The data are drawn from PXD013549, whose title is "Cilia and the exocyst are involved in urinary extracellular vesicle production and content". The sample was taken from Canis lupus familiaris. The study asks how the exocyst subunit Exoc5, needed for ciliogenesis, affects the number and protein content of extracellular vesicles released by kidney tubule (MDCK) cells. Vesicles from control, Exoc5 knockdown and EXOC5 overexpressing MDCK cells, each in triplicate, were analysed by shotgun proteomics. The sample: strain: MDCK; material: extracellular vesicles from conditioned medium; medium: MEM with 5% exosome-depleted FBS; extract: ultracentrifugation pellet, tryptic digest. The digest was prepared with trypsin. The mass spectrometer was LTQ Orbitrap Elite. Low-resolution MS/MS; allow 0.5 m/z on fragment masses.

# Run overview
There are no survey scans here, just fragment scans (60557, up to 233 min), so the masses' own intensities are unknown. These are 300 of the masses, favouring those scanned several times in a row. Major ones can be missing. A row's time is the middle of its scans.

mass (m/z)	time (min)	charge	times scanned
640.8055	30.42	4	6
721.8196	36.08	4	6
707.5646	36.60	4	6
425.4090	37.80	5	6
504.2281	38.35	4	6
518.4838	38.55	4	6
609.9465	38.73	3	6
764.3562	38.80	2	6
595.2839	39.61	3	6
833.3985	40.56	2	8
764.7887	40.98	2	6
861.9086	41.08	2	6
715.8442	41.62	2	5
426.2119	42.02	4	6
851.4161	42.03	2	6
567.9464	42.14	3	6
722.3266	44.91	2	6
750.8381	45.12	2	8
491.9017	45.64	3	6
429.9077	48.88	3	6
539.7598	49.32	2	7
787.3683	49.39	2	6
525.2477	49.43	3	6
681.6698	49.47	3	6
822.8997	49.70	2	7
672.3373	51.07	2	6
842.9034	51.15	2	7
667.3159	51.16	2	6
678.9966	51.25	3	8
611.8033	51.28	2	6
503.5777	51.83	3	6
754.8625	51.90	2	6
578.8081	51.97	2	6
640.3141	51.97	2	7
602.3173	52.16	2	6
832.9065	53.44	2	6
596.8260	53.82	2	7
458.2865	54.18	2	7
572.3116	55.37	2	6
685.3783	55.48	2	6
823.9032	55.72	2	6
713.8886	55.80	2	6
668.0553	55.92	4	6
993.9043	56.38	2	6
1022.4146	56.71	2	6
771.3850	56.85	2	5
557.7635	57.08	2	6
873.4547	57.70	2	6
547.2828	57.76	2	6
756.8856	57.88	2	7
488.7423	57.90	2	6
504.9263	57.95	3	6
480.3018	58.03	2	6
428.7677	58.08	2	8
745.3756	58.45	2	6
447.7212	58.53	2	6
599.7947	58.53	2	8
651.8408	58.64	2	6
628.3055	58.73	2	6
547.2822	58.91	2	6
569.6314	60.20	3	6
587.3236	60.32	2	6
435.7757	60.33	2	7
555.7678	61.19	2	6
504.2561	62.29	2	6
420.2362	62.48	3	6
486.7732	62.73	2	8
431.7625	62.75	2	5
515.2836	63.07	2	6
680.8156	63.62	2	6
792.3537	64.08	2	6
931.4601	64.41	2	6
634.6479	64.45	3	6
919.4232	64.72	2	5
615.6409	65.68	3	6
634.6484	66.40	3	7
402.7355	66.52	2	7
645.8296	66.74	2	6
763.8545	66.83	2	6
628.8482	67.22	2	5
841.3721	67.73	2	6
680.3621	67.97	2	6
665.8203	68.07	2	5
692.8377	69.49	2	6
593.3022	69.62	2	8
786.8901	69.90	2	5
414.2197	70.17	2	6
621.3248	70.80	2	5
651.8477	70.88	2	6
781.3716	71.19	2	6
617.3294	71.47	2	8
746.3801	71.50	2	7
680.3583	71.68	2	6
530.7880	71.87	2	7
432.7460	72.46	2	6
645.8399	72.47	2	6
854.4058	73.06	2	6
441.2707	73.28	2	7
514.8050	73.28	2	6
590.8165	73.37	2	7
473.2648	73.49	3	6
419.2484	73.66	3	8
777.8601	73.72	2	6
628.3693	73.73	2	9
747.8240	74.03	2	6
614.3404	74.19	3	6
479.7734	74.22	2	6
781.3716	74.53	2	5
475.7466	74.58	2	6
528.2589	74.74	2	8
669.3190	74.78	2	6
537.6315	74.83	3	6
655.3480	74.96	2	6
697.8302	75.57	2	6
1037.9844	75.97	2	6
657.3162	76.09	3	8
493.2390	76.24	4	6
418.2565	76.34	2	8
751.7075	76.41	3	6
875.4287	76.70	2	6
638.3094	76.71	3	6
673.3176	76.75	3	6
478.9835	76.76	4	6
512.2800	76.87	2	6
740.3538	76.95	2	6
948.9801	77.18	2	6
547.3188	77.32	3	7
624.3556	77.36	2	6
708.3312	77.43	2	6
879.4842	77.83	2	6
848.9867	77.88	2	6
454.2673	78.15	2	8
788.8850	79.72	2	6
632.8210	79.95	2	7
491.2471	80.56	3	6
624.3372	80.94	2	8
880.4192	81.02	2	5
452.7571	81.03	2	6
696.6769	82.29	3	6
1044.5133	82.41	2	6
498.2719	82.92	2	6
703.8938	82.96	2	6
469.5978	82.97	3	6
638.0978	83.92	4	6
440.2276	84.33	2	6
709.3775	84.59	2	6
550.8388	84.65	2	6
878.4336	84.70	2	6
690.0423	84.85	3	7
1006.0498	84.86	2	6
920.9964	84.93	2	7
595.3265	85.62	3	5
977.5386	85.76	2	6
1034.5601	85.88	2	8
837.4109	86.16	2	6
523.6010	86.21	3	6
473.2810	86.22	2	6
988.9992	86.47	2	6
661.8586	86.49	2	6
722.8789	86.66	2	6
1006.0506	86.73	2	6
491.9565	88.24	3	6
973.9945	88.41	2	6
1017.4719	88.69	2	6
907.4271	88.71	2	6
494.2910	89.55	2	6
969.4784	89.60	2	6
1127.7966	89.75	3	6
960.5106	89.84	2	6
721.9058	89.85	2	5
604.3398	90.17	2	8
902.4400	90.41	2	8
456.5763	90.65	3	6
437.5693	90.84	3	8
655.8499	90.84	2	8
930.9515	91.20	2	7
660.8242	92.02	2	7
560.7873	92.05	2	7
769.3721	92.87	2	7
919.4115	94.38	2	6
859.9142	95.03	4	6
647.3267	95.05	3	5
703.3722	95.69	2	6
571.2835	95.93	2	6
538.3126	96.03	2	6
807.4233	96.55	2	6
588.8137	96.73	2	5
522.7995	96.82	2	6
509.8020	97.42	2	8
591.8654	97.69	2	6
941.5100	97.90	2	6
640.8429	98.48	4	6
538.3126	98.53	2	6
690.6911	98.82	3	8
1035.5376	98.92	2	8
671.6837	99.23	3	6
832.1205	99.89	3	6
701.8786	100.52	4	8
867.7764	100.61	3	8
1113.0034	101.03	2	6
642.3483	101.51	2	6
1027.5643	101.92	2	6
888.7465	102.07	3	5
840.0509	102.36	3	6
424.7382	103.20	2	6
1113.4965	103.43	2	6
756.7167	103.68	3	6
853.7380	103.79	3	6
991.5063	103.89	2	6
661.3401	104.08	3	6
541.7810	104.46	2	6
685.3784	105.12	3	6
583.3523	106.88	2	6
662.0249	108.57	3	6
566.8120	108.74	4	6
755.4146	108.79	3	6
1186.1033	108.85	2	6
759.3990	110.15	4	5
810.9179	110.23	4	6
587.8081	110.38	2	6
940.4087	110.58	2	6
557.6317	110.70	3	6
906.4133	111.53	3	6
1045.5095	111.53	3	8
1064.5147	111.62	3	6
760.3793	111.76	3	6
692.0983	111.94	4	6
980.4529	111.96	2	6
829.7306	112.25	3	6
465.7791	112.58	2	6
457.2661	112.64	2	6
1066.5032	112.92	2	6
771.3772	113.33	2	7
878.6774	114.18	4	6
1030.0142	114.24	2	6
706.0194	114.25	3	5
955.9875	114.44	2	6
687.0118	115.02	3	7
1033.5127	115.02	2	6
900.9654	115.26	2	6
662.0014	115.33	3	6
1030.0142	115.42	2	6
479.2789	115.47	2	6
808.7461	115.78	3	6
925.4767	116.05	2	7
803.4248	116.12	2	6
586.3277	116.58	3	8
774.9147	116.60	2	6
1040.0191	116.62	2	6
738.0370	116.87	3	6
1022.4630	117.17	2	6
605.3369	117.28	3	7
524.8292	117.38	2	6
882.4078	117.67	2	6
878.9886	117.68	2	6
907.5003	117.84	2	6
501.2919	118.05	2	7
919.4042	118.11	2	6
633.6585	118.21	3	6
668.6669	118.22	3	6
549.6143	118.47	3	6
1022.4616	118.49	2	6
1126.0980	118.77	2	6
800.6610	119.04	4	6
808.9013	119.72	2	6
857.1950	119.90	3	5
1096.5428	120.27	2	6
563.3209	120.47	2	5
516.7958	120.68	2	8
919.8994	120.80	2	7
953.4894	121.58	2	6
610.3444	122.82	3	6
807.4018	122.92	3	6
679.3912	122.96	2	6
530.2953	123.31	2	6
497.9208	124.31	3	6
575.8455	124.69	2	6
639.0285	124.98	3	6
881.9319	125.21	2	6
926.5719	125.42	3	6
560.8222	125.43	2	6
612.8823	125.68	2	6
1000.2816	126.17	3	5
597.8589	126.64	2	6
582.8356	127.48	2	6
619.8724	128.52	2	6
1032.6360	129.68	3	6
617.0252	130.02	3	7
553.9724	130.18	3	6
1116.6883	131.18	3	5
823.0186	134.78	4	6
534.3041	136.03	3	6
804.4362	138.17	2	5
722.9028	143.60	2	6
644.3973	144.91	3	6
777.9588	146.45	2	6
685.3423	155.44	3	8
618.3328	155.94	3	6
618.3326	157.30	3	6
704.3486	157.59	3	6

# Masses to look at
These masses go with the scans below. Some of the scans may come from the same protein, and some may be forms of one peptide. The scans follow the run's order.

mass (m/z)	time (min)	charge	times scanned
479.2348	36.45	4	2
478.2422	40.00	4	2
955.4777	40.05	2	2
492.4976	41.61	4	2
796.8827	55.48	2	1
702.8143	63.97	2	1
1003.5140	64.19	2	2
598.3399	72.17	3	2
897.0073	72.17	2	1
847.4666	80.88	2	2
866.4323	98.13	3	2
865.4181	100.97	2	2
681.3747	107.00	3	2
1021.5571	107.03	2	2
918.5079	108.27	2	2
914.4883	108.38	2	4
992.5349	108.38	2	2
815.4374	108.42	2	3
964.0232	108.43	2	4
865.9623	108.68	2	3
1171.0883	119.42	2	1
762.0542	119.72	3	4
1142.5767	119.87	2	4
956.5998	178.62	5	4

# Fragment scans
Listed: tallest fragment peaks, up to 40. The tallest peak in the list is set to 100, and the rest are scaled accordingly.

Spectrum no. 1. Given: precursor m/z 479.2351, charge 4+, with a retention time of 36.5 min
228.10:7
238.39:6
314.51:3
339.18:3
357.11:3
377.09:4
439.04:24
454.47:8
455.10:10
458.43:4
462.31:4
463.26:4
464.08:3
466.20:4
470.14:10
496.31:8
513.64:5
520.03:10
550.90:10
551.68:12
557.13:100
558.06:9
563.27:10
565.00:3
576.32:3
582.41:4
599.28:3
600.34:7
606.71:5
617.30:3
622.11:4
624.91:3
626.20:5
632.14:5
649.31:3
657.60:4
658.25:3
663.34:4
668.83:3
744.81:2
Peptide: VKEAGDGEHGASLSTHYR 0.99
Fragment ions:
  228.10 b2
  339.18 b3-18
  357.11 b3
  439.04 y12(3+)
  462.31 b9(2+)
  496.31 y9(2+) or y14(3+)
  520.03 y15(3+)
  557.13 y16-18(3+)
  563.27 y16(3+)
  565.00 y10(2+)
  576.32 y4
  600.34 b6
  663.34 y5

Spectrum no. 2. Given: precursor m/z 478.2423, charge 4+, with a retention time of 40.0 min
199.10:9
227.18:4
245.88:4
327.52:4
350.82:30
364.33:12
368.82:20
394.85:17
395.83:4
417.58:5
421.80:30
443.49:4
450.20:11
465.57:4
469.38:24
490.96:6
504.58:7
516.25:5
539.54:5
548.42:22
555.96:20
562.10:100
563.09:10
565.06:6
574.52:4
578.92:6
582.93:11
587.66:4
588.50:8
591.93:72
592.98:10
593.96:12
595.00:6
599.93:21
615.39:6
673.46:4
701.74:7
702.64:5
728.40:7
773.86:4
Peptide: IIHGSGYSDEDKRGFTK 0.45 or IIHGSGYSDEDRKGFTK 0.40
Fragment ions under the best match:
  199.10 a2
  227.18 b2
  364.33 b3
  368.82 y6(2+)
  394.85 y10(3+) or y3
  465.57 b9(2+)
  490.96 y8(2+)
  548.42 y9(2+)
  562.10 y15(3+)
  565.06 b6
  587.66 b11(2+)
  591.93 y10(2+)
  599.93 y16(3+)
  673.46 y11(2+)
  701.74 y12(2+)
  728.40 b7
  773.86 y14(2+)

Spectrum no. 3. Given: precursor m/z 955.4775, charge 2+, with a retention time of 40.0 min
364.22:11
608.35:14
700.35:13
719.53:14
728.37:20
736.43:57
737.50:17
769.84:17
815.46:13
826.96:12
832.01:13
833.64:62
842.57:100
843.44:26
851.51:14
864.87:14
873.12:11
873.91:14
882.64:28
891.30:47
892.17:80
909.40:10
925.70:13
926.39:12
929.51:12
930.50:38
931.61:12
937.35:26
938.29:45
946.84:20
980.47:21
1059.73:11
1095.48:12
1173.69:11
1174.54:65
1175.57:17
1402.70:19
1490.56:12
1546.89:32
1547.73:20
Peptide: IIHGSGYSDEDKRGFTK 0.95
Fragment ions:
  364.22 b3
  608.35 y5
  700.35 a7
  719.53 y6-17
  728.37 b7
  736.43 y6
  737.50 y6 isotope
  815.46 b8
  832.01 b15(2+)
  842.57 y15(2+)
  851.51 y7
  882.64 b16(2+)
  930.50 b9
  931.61 b9 isotope
  946.84 prec-18(2+)
  980.47 y8
  1095.48 y9
  1174.54 b11
  1175.57 b11 isotope
  1402.70 y12
  1546.89 y14
  1547.73 y14 isotope

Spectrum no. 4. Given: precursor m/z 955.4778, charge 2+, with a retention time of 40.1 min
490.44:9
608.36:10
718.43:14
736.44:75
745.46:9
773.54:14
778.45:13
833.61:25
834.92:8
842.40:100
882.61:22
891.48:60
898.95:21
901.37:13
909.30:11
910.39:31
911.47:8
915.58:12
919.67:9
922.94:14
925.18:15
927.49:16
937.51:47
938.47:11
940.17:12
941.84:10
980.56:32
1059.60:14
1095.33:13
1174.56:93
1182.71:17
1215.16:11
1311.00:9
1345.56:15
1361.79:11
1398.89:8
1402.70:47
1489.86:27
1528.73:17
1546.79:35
Same precursor as scan 3 and at about the same time. Recurring here: scan 3's b11, b16(2+), y5, y6, y8, y12, y14 and y15(2+).
Peptide: IIHGSGYSDEDKRGFTK 0.98
Fragment ions:
  490.44 b5-18
  608.36 y5
  718.43 y6-18
  736.44 y6
  745.46 y13(2+)
  833.61 y7-18 or y15-18(2+)
  842.40 y15(2+)
  882.61 b16(2+)
  898.95 y16(2+)
  980.56 y8
  1059.60 b10
  1174.56 b11
  1182.71 y10
  1345.56 y11
  1402.70 y12
  1489.86 y13
  1528.73 y14-18
  1546.79 y14

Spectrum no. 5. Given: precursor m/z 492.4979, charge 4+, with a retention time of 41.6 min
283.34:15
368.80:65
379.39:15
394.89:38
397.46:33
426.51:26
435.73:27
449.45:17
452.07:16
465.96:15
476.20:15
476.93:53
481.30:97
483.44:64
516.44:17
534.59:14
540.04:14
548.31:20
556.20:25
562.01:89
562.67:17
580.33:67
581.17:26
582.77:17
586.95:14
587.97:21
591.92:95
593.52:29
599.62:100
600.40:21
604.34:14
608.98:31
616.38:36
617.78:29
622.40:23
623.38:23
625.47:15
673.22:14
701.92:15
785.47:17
Peptide: [Carbamidomethyl]-IIHGSGYSDEDRKGFTK 0.50 or IIH[Carbamidomethyl]GSGYSDEDRKGFTK 0.20
Fragment ions under the best match:
  283.34 b5(2+)
  368.80 y6(2+)
  426.51 y7(2+)
  449.45 y11(3+)
  516.44 y14(3+)
  548.31 y9(2+)
  562.01 y15(3+)
  580.33 y5
  581.17 y5 isotope
  591.92 y10(2+)
  604.34 b6-18
  616.38 b11(2+)
  622.40 b6
  673.22 y11(2+)
  701.92 y12(2+)
  785.47 b7

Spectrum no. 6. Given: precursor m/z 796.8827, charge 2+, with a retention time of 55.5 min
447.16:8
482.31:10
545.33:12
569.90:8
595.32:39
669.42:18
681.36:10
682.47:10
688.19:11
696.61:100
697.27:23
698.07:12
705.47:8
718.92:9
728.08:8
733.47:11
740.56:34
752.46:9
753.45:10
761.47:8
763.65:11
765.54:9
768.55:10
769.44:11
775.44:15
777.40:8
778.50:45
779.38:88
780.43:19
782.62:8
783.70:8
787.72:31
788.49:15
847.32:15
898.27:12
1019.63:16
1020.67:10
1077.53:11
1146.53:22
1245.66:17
Peptide: none found

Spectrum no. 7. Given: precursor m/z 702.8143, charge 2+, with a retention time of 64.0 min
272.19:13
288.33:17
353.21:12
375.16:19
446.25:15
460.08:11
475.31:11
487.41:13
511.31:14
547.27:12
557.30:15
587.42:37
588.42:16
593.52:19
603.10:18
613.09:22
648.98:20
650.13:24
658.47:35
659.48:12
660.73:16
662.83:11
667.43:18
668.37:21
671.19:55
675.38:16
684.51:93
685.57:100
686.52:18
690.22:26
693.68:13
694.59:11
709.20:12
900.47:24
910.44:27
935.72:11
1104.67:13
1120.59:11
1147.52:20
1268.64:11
Peptide: [Carbamidomethyl]-LSC[Carbamidomethyl]SYSGFSSPR 0.35
Fragment ions:
  272.19 y2
  446.25 y4
  668.37 b5
  693.68 prec-18(2+)
  900.47 y8
  1147.52 y10

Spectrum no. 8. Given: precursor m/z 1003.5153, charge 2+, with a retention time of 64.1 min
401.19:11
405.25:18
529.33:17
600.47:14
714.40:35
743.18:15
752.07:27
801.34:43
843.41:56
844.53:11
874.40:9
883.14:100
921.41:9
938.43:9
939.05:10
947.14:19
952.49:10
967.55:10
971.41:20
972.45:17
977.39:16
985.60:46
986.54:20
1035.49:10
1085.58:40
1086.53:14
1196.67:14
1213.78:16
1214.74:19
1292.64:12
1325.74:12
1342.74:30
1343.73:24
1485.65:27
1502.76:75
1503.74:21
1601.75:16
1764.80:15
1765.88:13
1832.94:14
Peptide: IQYVC[Carbamidomethyl]EQNKENAQLIR 0.99
Fragment ions:
  401.19 y3
  405.25 b3
  529.33 y4
  600.47 y5
  714.40 y6
  752.07 y12(2+)
  801.34 y13(2+)
  843.41 y7
  844.53 y7 isotope
  883.14 y14(2+)
  921.41 b7
  947.14 y15(2+)
  971.41 y8
  1035.49 b8
  1085.58 y9
  1086.53 y9 isotope
  1196.67 y10-17
  1213.78 y10
  1292.64 b10
  1325.74 y11-17
  1342.74 y11
  1343.73 y11 isotope
  1485.65 y12-17
  1502.76 y12
  1503.74 y12 isotope
  1601.75 y13
  1764.80 y14
  1765.88 y14 isotope

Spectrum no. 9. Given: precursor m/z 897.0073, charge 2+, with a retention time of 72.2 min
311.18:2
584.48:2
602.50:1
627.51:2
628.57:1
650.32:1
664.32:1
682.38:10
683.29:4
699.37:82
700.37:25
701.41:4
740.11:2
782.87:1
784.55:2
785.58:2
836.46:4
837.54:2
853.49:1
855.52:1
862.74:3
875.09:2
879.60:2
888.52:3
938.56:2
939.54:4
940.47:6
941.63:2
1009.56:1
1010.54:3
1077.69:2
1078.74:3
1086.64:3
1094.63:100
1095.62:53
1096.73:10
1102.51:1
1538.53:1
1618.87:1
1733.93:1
Peptide: RVAVSADPNVPNVVVTR 0.85
Fragment ions:
  584.48 b6
  682.38 b7-17
  683.29 b7-17 isotope
  699.37 b7
  700.37 b7 isotope
  784.55 y7
  1009.56 b10
  1078.74 a11
  1094.63 y10
  1095.62 y10 isotope

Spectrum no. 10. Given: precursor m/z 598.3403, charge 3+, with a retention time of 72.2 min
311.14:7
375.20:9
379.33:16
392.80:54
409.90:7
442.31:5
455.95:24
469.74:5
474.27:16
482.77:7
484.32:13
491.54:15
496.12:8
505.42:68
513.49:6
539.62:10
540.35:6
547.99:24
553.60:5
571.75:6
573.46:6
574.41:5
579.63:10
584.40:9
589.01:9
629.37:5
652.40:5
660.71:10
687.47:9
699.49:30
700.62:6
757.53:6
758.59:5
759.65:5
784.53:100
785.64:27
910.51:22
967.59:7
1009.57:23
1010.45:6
The same neutral mass as scan 9, in a different charge state and at about the same time. The peaks in common include that scan's b6, b7, b10 and y7.
Peptide: RVAVSADPNVPNVVVTR 0.99
Fragment ions:
  375.20 y3
  392.80 y7(2+)
  442.31 y8(2+)
  455.95 b9(2+)
  474.27 y4
  505.42 b10(2+)
  513.49 b5
  547.99 y10(2+)
  573.46 y5
  584.40 b6
  660.71 b13(2+)
  687.47 y6
  699.49 b7
  700.62 b7 isotope
  784.53 y7
  785.64 y7 isotope
  910.51 b9
  1009.57 b10
  1010.45 b10 isotope

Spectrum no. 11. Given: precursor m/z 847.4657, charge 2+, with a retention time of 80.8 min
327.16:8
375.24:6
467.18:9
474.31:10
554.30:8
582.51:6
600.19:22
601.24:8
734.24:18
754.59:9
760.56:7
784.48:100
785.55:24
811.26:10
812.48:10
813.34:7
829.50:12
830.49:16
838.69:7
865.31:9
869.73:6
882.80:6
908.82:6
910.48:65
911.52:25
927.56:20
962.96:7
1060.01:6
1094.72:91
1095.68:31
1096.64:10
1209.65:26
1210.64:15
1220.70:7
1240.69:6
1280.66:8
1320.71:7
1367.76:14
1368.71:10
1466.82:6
Compared with scan 10, this peptide measures about 99.08 Da lighter. Recurring here: scan 10's y3, y4 and y7. Moved by the same mass: that scan's b7 to 600.19 (b6 here), b9 to 811.26 (b8 here), b10 to 910.48 (b9 here).
Peptide: [Carbamidomethyl]-VAVSADPNVPNVVVTR 0.70
Fragment ions:
  327.16 b3
  375.24 y3
  467.18 b5-18
  474.31 y4
  600.19 b6
  601.24 b6 isotope
  734.24 y14(2+)
  784.48 y7
  785.55 y7 isotope
  811.26 b8
  838.69 prec-18(2+)
  910.48 b9
  911.52 b9 isotope
  1094.72 y10
  1095.68 y10 isotope
  1209.65 y11
  1210.64 y11 isotope
  1220.70 b12
  1280.66 y12
  1367.76 y13
  1368.71 y13 isotope
  1466.82 y14

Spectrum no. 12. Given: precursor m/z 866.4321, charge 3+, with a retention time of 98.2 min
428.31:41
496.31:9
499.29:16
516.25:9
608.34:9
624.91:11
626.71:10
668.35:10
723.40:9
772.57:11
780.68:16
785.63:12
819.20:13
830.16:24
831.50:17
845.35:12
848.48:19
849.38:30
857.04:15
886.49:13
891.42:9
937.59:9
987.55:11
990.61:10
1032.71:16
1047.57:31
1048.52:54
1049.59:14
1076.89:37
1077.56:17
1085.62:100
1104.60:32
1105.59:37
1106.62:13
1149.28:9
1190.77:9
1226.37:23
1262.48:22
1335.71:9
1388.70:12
Peptide: [Carbamidomethyl]-YDNSLKIVSNASC[Carbamidomethyl]TTNC[Carbamidomethyl]LAPLAK 0.60 or YDNSLK[Carbamidomethyl]IVSNASC[Carbamidomethyl]TTNC[Carbamidomethyl]LAPLAK 0.05
Fragment ions under the best match:
  428.31 y4
  499.29 y5
  624.91 y11(2+)
  668.35 y12(2+)
  772.57 y7
  886.49 y8
  891.42 b7
  987.55 y9
  990.61 b8
  1077.56 b9
  1085.62 b19(2+)
  1190.77 b21(2+)
  1226.37 b22(2+)
  1335.71 y12
  1388.70 y13-18

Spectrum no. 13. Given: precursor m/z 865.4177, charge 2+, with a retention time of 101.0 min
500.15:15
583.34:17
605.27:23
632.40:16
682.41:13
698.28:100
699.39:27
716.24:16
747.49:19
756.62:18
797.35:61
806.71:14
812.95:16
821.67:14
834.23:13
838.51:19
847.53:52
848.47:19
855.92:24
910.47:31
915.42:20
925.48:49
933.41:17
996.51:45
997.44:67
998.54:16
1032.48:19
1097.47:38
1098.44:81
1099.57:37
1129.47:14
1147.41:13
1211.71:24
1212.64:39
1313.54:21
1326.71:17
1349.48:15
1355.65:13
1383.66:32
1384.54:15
Peptide: FAQGDITSLVC[Carbamidomethyl]YNNK 0.99
Fragment ions:
  632.40 b6
  698.28 y5
  699.39 y5 isotope
  716.24 b7-17
  747.49 y13-18(2+)
  756.62 y13(2+)
  797.35 y6
  910.47 y7
  915.42 b9-18
  933.41 b9
  997.44 y8
  998.54 y8 isotope
  1032.48 b10
  1098.44 y9
  1099.57 y9 isotope
  1211.71 y10
  1326.71 y11
  1355.65 b12
  1383.66 y12
  1384.54 y12 isotope

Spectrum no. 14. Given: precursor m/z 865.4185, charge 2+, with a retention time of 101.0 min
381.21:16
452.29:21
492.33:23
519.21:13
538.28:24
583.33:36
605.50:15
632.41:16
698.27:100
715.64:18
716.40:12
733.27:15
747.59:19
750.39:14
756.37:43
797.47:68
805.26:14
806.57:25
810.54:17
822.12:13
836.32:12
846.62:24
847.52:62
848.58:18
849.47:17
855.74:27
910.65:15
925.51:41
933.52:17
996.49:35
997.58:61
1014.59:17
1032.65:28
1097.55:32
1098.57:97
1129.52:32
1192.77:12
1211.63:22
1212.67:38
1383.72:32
The same precursor as scan 13 and at about the same time. Recurring here: scan 13's y5, y6, y7, y8, y9, y10, y12 and y13(2+).
Peptide: FAQGDITSLVC[Carbamidomethyl]YNNK 0.99
Fragment ions:
  519.21 b5
  538.28 y4
  632.41 b6
  698.27 y5
  733.27 b7
  747.59 y13-18(2+)
  756.37 y13(2+)
  797.47 y6
  910.65 y7
  933.52 b9
  997.58 y8
  1014.59 b10-18
  1032.65 b10
  1098.57 y9
  1211.63 y10
  1383.72 y12

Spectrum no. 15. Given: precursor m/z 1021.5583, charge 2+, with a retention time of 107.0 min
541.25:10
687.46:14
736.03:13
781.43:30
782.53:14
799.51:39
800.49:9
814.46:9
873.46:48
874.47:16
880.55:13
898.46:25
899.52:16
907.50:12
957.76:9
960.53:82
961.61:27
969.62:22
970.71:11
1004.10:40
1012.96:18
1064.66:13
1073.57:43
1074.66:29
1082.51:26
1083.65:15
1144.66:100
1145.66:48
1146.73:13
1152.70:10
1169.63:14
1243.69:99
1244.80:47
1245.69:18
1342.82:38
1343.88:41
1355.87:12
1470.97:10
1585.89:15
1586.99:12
Peptide: EVEVDKVVALSGEQVEAIK 0.99
Fragment ions:
  687.46 y6
  736.03 y14(2+)
  781.43 b7-18
  782.53 b7-18 isotope
  799.51 b7
  800.49 b7 isotope
  873.46 y8
  874.47 y8 isotope
  880.55 b8-18
  898.46 b8
  899.52 b8 isotope
  907.50 y17(2+)
  960.53 y9
  961.61 y9 isotope
  969.62 b9
  970.71 b9 isotope
  1064.66 b10-18
  1073.57 y10
  1074.66 y10 isotope
  1082.51 b10
  1083.65 b10 isotope
  1144.66 y11
  1145.66 y11 isotope
  1152.70 b11-17
  1169.63 b11
  1243.69 y12
  1244.80 y12 isotope
  1342.82 y13
  1355.87 b13
  1470.97 y14
  1585.89 y15
  1586.99 y15 isotope

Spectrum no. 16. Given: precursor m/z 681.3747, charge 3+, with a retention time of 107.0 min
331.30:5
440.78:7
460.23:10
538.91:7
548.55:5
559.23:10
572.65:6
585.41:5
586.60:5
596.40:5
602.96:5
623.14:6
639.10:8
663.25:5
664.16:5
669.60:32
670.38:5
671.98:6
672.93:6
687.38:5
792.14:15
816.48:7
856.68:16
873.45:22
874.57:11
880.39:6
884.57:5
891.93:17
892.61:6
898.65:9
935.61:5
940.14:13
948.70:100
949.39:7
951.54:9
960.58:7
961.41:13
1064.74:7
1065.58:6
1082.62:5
The same neutral mass as scan 15, in a different charge state and at about the same time. Shared peaks include scan 15's b10, y6, y8 and y9.
Peptide: EVEVDKVVALSGEQVEAIK 0.99
Fragment ions:
  331.30 y3
  460.23 y4
  559.23 y5
  585.41 b11(2+)
  669.60 b13-18(2+)
  671.98 y13(2+)
  687.38 y6
  792.14 b15(2+)
  816.48 y7
  856.68 b16(2+)
  873.45 y8
  874.57 y8 isotope
  891.93 b17(2+)
  898.65 b8 or y17-18(2+)
  948.70 b18(2+)
  951.54 b9-18
  960.58 y9
  1082.62 b10

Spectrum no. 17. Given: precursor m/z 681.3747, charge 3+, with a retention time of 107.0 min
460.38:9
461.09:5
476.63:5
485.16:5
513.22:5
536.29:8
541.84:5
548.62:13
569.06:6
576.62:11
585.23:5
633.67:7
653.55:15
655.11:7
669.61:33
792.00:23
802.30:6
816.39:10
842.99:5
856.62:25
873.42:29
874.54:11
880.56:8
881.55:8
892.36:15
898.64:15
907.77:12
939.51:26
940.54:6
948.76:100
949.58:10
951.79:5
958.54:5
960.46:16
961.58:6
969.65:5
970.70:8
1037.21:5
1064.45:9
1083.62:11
The same precursor as scan 16 and at about the same time. The peaks in common include scan 16's b15(2+), b16(2+), b17(2+), b18(2+), y4, y7, y8 and y9.
Peptide: EVEVDKVVALSGEQVEAIK 0.99
Fragment ions:
  460.38 y4
  541.84 b10(2+)
  585.23 b11(2+)
  669.61 b13-18(2+)
  792.00 b15(2+)
  816.39 y7
  842.99 y16(2+)
  856.62 b16(2+)
  873.42 y8
  874.54 y8 isotope
  892.36 b17(2+)
  898.64 y17-18(2+) or b8
  907.77 y17(2+)
  939.51 b18-18(2+)
  948.76 b18(2+)
  960.46 y9
  961.58 y9 isotope

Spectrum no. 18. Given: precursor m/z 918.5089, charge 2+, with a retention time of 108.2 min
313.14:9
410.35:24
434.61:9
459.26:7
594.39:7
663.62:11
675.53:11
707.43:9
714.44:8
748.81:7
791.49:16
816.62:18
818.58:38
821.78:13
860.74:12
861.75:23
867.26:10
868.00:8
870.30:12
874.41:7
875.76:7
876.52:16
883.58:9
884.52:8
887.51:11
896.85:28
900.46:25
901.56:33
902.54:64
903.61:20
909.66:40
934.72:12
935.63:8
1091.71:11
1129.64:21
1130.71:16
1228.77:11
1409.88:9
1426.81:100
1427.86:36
Peptide: PPSKPTVNIPSSATIGNR 0.90
Fragment ions:
  410.35 b4
  459.26 y4
  594.39 b12-18(2+)
  707.43 b7
  821.78 y16(2+)
  870.30 y17(2+)
  902.54 y9
  903.61 y9 isotope
  909.66 prec-18(2+)
  934.72 b9
  935.63 b9 isotope
  1129.64 y11
  1130.71 y11 isotope
  1228.77 y12
  1409.88 y14-17
  1426.81 y14
  1427.86 y14 isotope

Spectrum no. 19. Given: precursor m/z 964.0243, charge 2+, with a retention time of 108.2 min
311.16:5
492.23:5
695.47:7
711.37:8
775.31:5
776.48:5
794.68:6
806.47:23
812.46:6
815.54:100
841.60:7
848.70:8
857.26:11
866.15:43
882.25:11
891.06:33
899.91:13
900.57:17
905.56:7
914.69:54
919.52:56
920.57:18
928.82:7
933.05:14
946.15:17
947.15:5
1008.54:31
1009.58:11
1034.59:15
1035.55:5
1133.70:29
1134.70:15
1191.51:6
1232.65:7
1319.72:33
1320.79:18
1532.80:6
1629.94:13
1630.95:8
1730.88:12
Peptide: VPTPNVSVVDLTC[Carbamidomethyl]RLEK 0.99
Fragment ions:
  492.23 b5-17
  695.47 b7
  806.47 y6
  815.54 y14(2+)
  857.26 y15-18(2+)
  866.15 y15(2+)
  891.06 b16(2+)
  905.56 y16-18(2+)
  914.69 y16(2+)
  919.52 y7
  920.57 y7 isotope
  1008.54 b10
  1009.58 b10 isotope
  1034.59 y8
  1035.55 y8 isotope
  1133.70 y9
  1134.70 y9 isotope
  1232.65 y10
  1319.72 y11
  1320.79 y11 isotope
  1532.80 y13
  1629.94 y14
  1630.95 y14 isotope
  1730.88 y15

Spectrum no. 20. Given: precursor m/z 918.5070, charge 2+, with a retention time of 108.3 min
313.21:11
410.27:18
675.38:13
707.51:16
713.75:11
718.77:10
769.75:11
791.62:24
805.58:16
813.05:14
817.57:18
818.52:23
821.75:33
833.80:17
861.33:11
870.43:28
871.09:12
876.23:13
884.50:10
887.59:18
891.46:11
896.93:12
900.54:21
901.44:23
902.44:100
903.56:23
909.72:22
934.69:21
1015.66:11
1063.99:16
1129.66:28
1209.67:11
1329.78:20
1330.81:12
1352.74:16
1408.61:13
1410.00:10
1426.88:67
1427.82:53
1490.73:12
Same precursor as scan 18 and at about the same time. The peaks in common include that scan's b4, b7, b9, y9, y11, y14 and y17(2+).
Peptide: PPSKPTVNIPSSATIGNR 0.99
Fragment ions:
  410.27 b4
  707.51 b7
  805.58 y8
  821.75 y16(2+) or b8
  870.43 y17(2+)
  884.50 y9-18
  902.44 y9
  903.56 y9 isotope
  909.72 prec-18(2+)
  934.69 b9
  1015.66 y10
  1129.66 y11
  1329.78 y13
  1330.81 y13 isotope
  1426.88 y14
  1427.82 y14 isotope
  1490.73 b15

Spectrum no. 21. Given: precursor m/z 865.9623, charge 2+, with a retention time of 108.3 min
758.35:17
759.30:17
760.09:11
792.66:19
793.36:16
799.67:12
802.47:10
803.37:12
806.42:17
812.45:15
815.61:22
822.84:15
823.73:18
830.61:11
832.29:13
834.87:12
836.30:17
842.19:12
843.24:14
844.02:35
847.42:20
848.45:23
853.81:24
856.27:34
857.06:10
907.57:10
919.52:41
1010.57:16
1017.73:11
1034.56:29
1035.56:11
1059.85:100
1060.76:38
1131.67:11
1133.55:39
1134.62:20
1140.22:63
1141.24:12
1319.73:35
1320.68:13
Compared with scan 19, the neutral mass is about 196.12 Da lighter. Shared peaks include that scan's y6, y7, y8, y9, y11 and y14(2+). Shifted by that mass: that scan's b10 to 812.45 (b8 here).
Peptide: TPNVSVVDLTC[Carbamidomethyl]RLEK 0.99
Fragment ions:
  806.42 y6
  812.45 b8
  815.61 y14(2+)
  907.57 b9-18
  919.52 y7
  1034.56 y8
  1035.56 y8 isotope
  1133.55 y9
  1134.62 y9 isotope
  1319.73 y11
  1320.68 y11 isotope

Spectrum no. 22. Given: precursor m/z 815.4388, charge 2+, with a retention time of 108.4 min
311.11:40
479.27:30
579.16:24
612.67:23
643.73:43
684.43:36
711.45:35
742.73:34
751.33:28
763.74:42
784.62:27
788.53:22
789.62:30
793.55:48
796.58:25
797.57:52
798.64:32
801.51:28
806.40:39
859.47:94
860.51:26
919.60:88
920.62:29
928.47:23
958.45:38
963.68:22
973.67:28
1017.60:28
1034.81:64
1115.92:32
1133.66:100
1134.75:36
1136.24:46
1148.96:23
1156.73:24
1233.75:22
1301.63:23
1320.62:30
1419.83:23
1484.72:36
Against scan 21, this peptide measures about 101.05 Da lighter. Recurring here: scan 21's y7, y8 and y9. Moved by the same mass: scan 21's b8 to 711.45 (b7 here).
Peptide: PNVSVVDLTC[Carbamidomethyl]RLEK 0.90
Fragment ions:
  311.11 b3
  479.27 b5-18
  711.45 b7
  742.73 b13(2+)
  788.53 y6-18
  796.58 a8
  919.60 y7
  920.62 y7 isotope
  1017.60 y8-17
  1034.81 y8
  1133.66 y9
  1134.75 y9 isotope
  1301.63 y11-18

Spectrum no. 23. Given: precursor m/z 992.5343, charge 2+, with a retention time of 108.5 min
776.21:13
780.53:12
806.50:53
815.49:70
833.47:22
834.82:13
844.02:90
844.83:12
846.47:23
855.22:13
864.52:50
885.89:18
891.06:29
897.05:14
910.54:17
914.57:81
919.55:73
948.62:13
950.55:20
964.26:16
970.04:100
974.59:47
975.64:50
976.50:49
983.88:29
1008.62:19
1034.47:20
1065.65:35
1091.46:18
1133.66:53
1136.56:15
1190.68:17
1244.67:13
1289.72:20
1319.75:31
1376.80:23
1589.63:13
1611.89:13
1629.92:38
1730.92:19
Against scan 19, this peptide measures about 57.02 Da heavier. Recurring here: that scan's y7, y8, y9, y11, y14, y14(2+), y15 and y16(2+). Shifted by that mass: that scan's b10 to 1065.65.
Peptide: [Carbamidomethyl]-VPTPNVSVVDLTC[Carbamidomethyl]RLEK 0.90
Fragment ions:
  806.50 y6
  815.49 y14(2+)
  833.47 b8-18
  855.22 b15(2+)
  914.57 y16(2+)
  919.55 y7
  950.55 b9
  983.88 prec-18(2+)
  1034.47 y8
  1065.65 b10
  1133.66 y9
  1319.75 y11
  1611.89 y14-18
  1629.92 y14
  1730.92 y15

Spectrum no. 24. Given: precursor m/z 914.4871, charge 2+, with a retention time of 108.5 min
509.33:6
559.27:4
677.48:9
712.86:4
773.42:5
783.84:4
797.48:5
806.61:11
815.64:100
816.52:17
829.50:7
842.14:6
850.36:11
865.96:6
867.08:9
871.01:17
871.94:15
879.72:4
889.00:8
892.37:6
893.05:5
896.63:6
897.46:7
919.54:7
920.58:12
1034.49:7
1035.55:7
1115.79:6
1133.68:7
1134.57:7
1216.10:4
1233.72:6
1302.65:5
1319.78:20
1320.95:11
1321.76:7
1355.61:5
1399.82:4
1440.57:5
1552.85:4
Relative to scan 21, the neutral mass is about 97.05 Da heavier. Recurring here: that scan's y7, y8, y9, y11 and y14(2+).
Peptide: PTPNVSVVDLTC[Carbamidomethyl]RLEK 0.99
Fragment ions:
  509.33 b5
  677.48 b7-18
  806.61 y6 or y14-18(2+)
  815.64 y14(2+)
  865.96 y15(2+)
  919.54 y7
  1034.49 y8
  1115.79 y9-18
  1133.68 y9
  1302.65 y11-17
  1319.78 y11
  1320.95 y11 isotope
  1552.85 b14

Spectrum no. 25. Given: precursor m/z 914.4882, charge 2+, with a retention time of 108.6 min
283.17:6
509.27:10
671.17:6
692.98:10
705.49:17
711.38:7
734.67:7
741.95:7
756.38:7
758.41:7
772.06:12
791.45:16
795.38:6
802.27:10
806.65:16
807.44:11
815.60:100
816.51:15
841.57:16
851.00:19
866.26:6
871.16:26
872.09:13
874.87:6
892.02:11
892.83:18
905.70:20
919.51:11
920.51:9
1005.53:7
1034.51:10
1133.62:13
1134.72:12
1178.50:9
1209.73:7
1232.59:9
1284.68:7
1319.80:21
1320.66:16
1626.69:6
Same precursor as scan 24 and at about the same time. Shared peaks include scan 24's b5, y7, y8, y9, y11, y14(2+) and y15(2+).
Peptide: PTPNVSVVDLTC[Carbamidomethyl]RLEK 0.99
Fragment ions:
  509.27 b5
  705.49 y5
  711.38 b13-18(2+)
  806.65 y6 or y14-18(2+)
  815.60 y14(2+)
  841.57 b15(2+)
  866.26 y15(2+)
  905.70 prec-18(2+)
  919.51 y7
  1005.53 b10-17
  1034.51 y8
  1133.62 y9
  1232.59 y10
  1319.80 y11
  1320.66 y11 isotope

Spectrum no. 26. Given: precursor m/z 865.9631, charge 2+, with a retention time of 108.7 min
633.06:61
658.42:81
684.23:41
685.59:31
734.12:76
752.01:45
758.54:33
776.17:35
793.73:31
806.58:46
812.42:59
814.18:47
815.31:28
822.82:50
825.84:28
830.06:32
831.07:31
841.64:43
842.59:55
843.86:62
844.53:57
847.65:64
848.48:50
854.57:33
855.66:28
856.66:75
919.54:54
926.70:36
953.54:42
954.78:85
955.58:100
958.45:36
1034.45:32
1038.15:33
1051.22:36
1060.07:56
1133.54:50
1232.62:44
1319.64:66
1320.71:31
The same precursor as scan 21 and at about the same time. The peaks in common include scan 21's b8, y7, y8, y9 and y11.
Peptide: TPNVSVVDLTC[Carbamidomethyl]RLEK 0.99
Fragment ions:
  812.42 b8
  919.54 y7
  1034.45 y8
  1133.54 y9
  1232.62 y10
  1319.64 y11
  1320.71 y11 isotope

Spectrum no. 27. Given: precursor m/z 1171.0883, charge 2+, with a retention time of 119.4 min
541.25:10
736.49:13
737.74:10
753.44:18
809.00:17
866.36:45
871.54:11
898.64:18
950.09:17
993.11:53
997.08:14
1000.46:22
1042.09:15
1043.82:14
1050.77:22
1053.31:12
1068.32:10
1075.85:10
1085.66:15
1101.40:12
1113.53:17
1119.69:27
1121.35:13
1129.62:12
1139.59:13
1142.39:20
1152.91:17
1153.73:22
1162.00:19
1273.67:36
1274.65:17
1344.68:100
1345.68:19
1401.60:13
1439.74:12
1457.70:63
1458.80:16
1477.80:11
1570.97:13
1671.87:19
Peptide: [Carbamidomethyl]-AIDGQQTIIAC[Carbamidomethyl]IESHQFQPK 0.55 or AID[Carbamidomethyl]GQQTIIAC[Carbamidomethyl]IESHQFQPK 0.05
Fragment ions under the best match:
  753.44 b7-18
  866.36 b8-18
  871.54 y7
  993.11 y17(2+)
  1000.46 y8
  1050.77 y18(2+)
  1113.53 y9
  1162.00 prec-18(2+)
  1273.67 y10
  1274.65 y10 isotope
  1344.68 y11
  1345.68 y11 isotope
  1439.74 y12-18
  1457.70 y12
  1458.80 y12 isotope
  1671.87 y14

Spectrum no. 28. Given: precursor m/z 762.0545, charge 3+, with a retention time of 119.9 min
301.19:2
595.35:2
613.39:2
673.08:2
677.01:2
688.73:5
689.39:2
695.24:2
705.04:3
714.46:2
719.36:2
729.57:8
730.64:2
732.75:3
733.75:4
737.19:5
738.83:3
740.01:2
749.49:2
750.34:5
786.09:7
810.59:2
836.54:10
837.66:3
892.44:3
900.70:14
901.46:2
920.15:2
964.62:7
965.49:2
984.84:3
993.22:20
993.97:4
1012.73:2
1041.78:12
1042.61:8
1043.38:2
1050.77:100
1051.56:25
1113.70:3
Peptide: AIDGQQTIIAC[Carbamidomethyl]IESHQFQPK 0.90
Fragment ions:
  613.39 b6
  729.57 y12(2+)
  786.09 y13(2+)
  836.54 y14(2+)
  900.70 y15(2+)
  964.62 y16(2+)
  993.22 y17(2+)
  1041.78 y18-18(2+)
  1050.77 y18(2+)
  1113.70 y9

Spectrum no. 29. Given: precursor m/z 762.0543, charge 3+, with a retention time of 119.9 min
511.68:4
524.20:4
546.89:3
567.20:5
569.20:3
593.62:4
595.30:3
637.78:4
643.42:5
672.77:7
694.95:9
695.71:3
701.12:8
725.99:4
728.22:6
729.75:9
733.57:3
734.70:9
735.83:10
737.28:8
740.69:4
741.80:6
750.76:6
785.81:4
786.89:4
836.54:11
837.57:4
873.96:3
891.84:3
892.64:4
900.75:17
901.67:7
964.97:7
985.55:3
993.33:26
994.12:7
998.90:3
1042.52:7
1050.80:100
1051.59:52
Same precursor as scan 28 and at about the same time. The peaks in common include that scan's y12(2+), y14(2+), y15(2+), y17(2+) and y18(2+).
Peptide: AIDGQQTIIAC[Carbamidomethyl]IESHQFQPK 0.90
Fragment ions:
  694.95 y18-18(3+)
  729.75 y12(2+)
  836.54 y14(2+)
  900.75 y15(2+)
  993.33 y17(2+)
  1050.80 y18(2+)

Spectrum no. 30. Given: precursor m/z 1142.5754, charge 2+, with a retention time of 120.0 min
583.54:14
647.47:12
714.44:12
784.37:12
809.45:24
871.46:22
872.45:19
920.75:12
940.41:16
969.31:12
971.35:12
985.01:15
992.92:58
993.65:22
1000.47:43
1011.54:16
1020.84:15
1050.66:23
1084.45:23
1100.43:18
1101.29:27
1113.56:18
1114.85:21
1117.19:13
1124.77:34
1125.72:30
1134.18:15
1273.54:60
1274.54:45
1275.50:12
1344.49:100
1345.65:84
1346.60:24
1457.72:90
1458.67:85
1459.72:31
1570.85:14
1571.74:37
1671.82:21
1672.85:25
Same neutral mass as scan 28, in a different charge state and at about the same time. Shared peaks include scan 28's y9, y17(2+) and y18(2+).
Peptide: AIDGQQTIIAC[Carbamidomethyl]IESHQFQPK 0.99
Fragment ions:
  647.47 y5
  714.44 b7
  784.37 y6
  809.45 b8-18
  871.46 y7
  940.41 b9
  992.92 y17(2+)
  1000.47 y8
  1011.54 b10
  1050.66 y18(2+)
  1113.56 y9
  1273.54 y10
  1274.54 y10 isotope
  1344.49 y11
  1345.65 y11 isotope
  1457.72 y12
  1458.67 y12 isotope
  1570.85 y13
  1671.82 y14
  1672.85 y14 isotope

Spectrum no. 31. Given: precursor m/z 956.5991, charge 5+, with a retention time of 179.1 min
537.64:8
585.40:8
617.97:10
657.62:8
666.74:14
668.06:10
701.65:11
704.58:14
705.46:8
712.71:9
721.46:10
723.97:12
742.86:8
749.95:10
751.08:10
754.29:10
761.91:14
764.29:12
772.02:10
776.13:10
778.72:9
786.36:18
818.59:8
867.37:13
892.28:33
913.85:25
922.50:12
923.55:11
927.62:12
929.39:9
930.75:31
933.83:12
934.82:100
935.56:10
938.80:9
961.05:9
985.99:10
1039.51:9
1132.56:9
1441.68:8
Peptide: unassigned

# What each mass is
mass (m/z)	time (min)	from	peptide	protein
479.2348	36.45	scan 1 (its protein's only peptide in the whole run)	VKEAGDGEHGASLSTHYR	FRMD8 (rests on one peptide)
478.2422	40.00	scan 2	IIHGSGYSDEDKRGFTK (only a guess)	GNAQ, if the peptide is right
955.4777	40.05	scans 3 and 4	IIHGSGYSDEDKRGFTK	GNAQ
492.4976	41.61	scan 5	[Carbamidomethyl]-IIHGSGYSDEDRKGFTK (only a guess)	GNAQ, if the peptide is right
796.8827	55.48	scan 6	not assigned	-
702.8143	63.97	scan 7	[Carbamidomethyl]-LSC[Carbamidomethyl]SYSGFSSPR (only a guess)	F11R, if the peptide is right
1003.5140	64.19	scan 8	IQYVC[Carbamidomethyl]EQNKENAQLIR	GNAQ
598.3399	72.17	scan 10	RVAVSADPNVPNVVVTR	ARHGDIA
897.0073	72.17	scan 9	RVAVSADPNVPNVVVTR	ARHGDIA
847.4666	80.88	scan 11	[Carbamidomethyl]-VAVSADPNVPNVVVTR (uncertain)	ARHGDIA, if the peptide is right
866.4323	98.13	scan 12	[Carbamidomethyl]-YDNSLKIVSNASC[Carbamidomethyl]TTNC[Carbamidomethyl]LAPLAK (uncertain)	GAPDH, if the peptide is right
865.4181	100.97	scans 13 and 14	FAQGDITSLVC[Carbamidomethyl]YNNK	F11R
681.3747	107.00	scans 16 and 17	EVEVDKVVALSGEQVEAIK	GNAQ
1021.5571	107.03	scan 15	EVEVDKVVALSGEQVEAIK	GNAQ
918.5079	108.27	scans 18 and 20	PPSKPTVNIPSSATIGNR	F11R
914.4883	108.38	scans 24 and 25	PTPNVSVVDLTC[Carbamidomethyl]RLEK	GAPDH
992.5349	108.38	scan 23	[Carbamidomethyl]-VPTPNVSVVDLTC[Carbamidomethyl]RLEK	GAPDH
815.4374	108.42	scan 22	PNVSVVDLTC[Carbamidomethyl]RLEK	GAPDH
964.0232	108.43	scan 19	VPTPNVSVVDLTC[Carbamidomethyl]RLEK	GAPDH
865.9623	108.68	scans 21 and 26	TPNVSVVDLTC[Carbamidomethyl]RLEK	GAPDH
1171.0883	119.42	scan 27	[Carbamidomethyl]-AIDGQQTIIAC[Carbamidomethyl]IESHQFQPK (uncertain)	CAPZA1, if the peptide is right
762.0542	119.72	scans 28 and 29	AIDGQQTIIAC[Carbamidomethyl]IESHQFQPK	CAPZA1
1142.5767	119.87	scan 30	AIDGQQTIIAC[Carbamidomethyl]IESHQFQPK	CAPZA1
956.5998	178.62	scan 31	not assigned	-

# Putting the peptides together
- Scans 3, 4, 8, 15, 16 and 17: 3 peptides of Guanine nucleotide-binding protein subunit alpha (GNAQ, A0A8C0PV83). These scans cover residues 61-77 and 350-384 of its 610 residues. Scans 2 and 5 may belong here too.
- Scans 13, 14, 18 and 20: 2 peptides of Junctional adhesion molecule A (F11R, A0A8I3Q8L7). These scans cover residues 162-176 and 229-246 of its 397 residues. Scan 7 may belong here too.
- Scans 19, 21, 22, 23, 24, 25 and 26: 4 peptides of Glyceraldehyde-3-phosphate dehydrogenase (GAPDH, Q28259). These scans cover residues 233-249 of its 333 residues. Scan 12 may belong here too.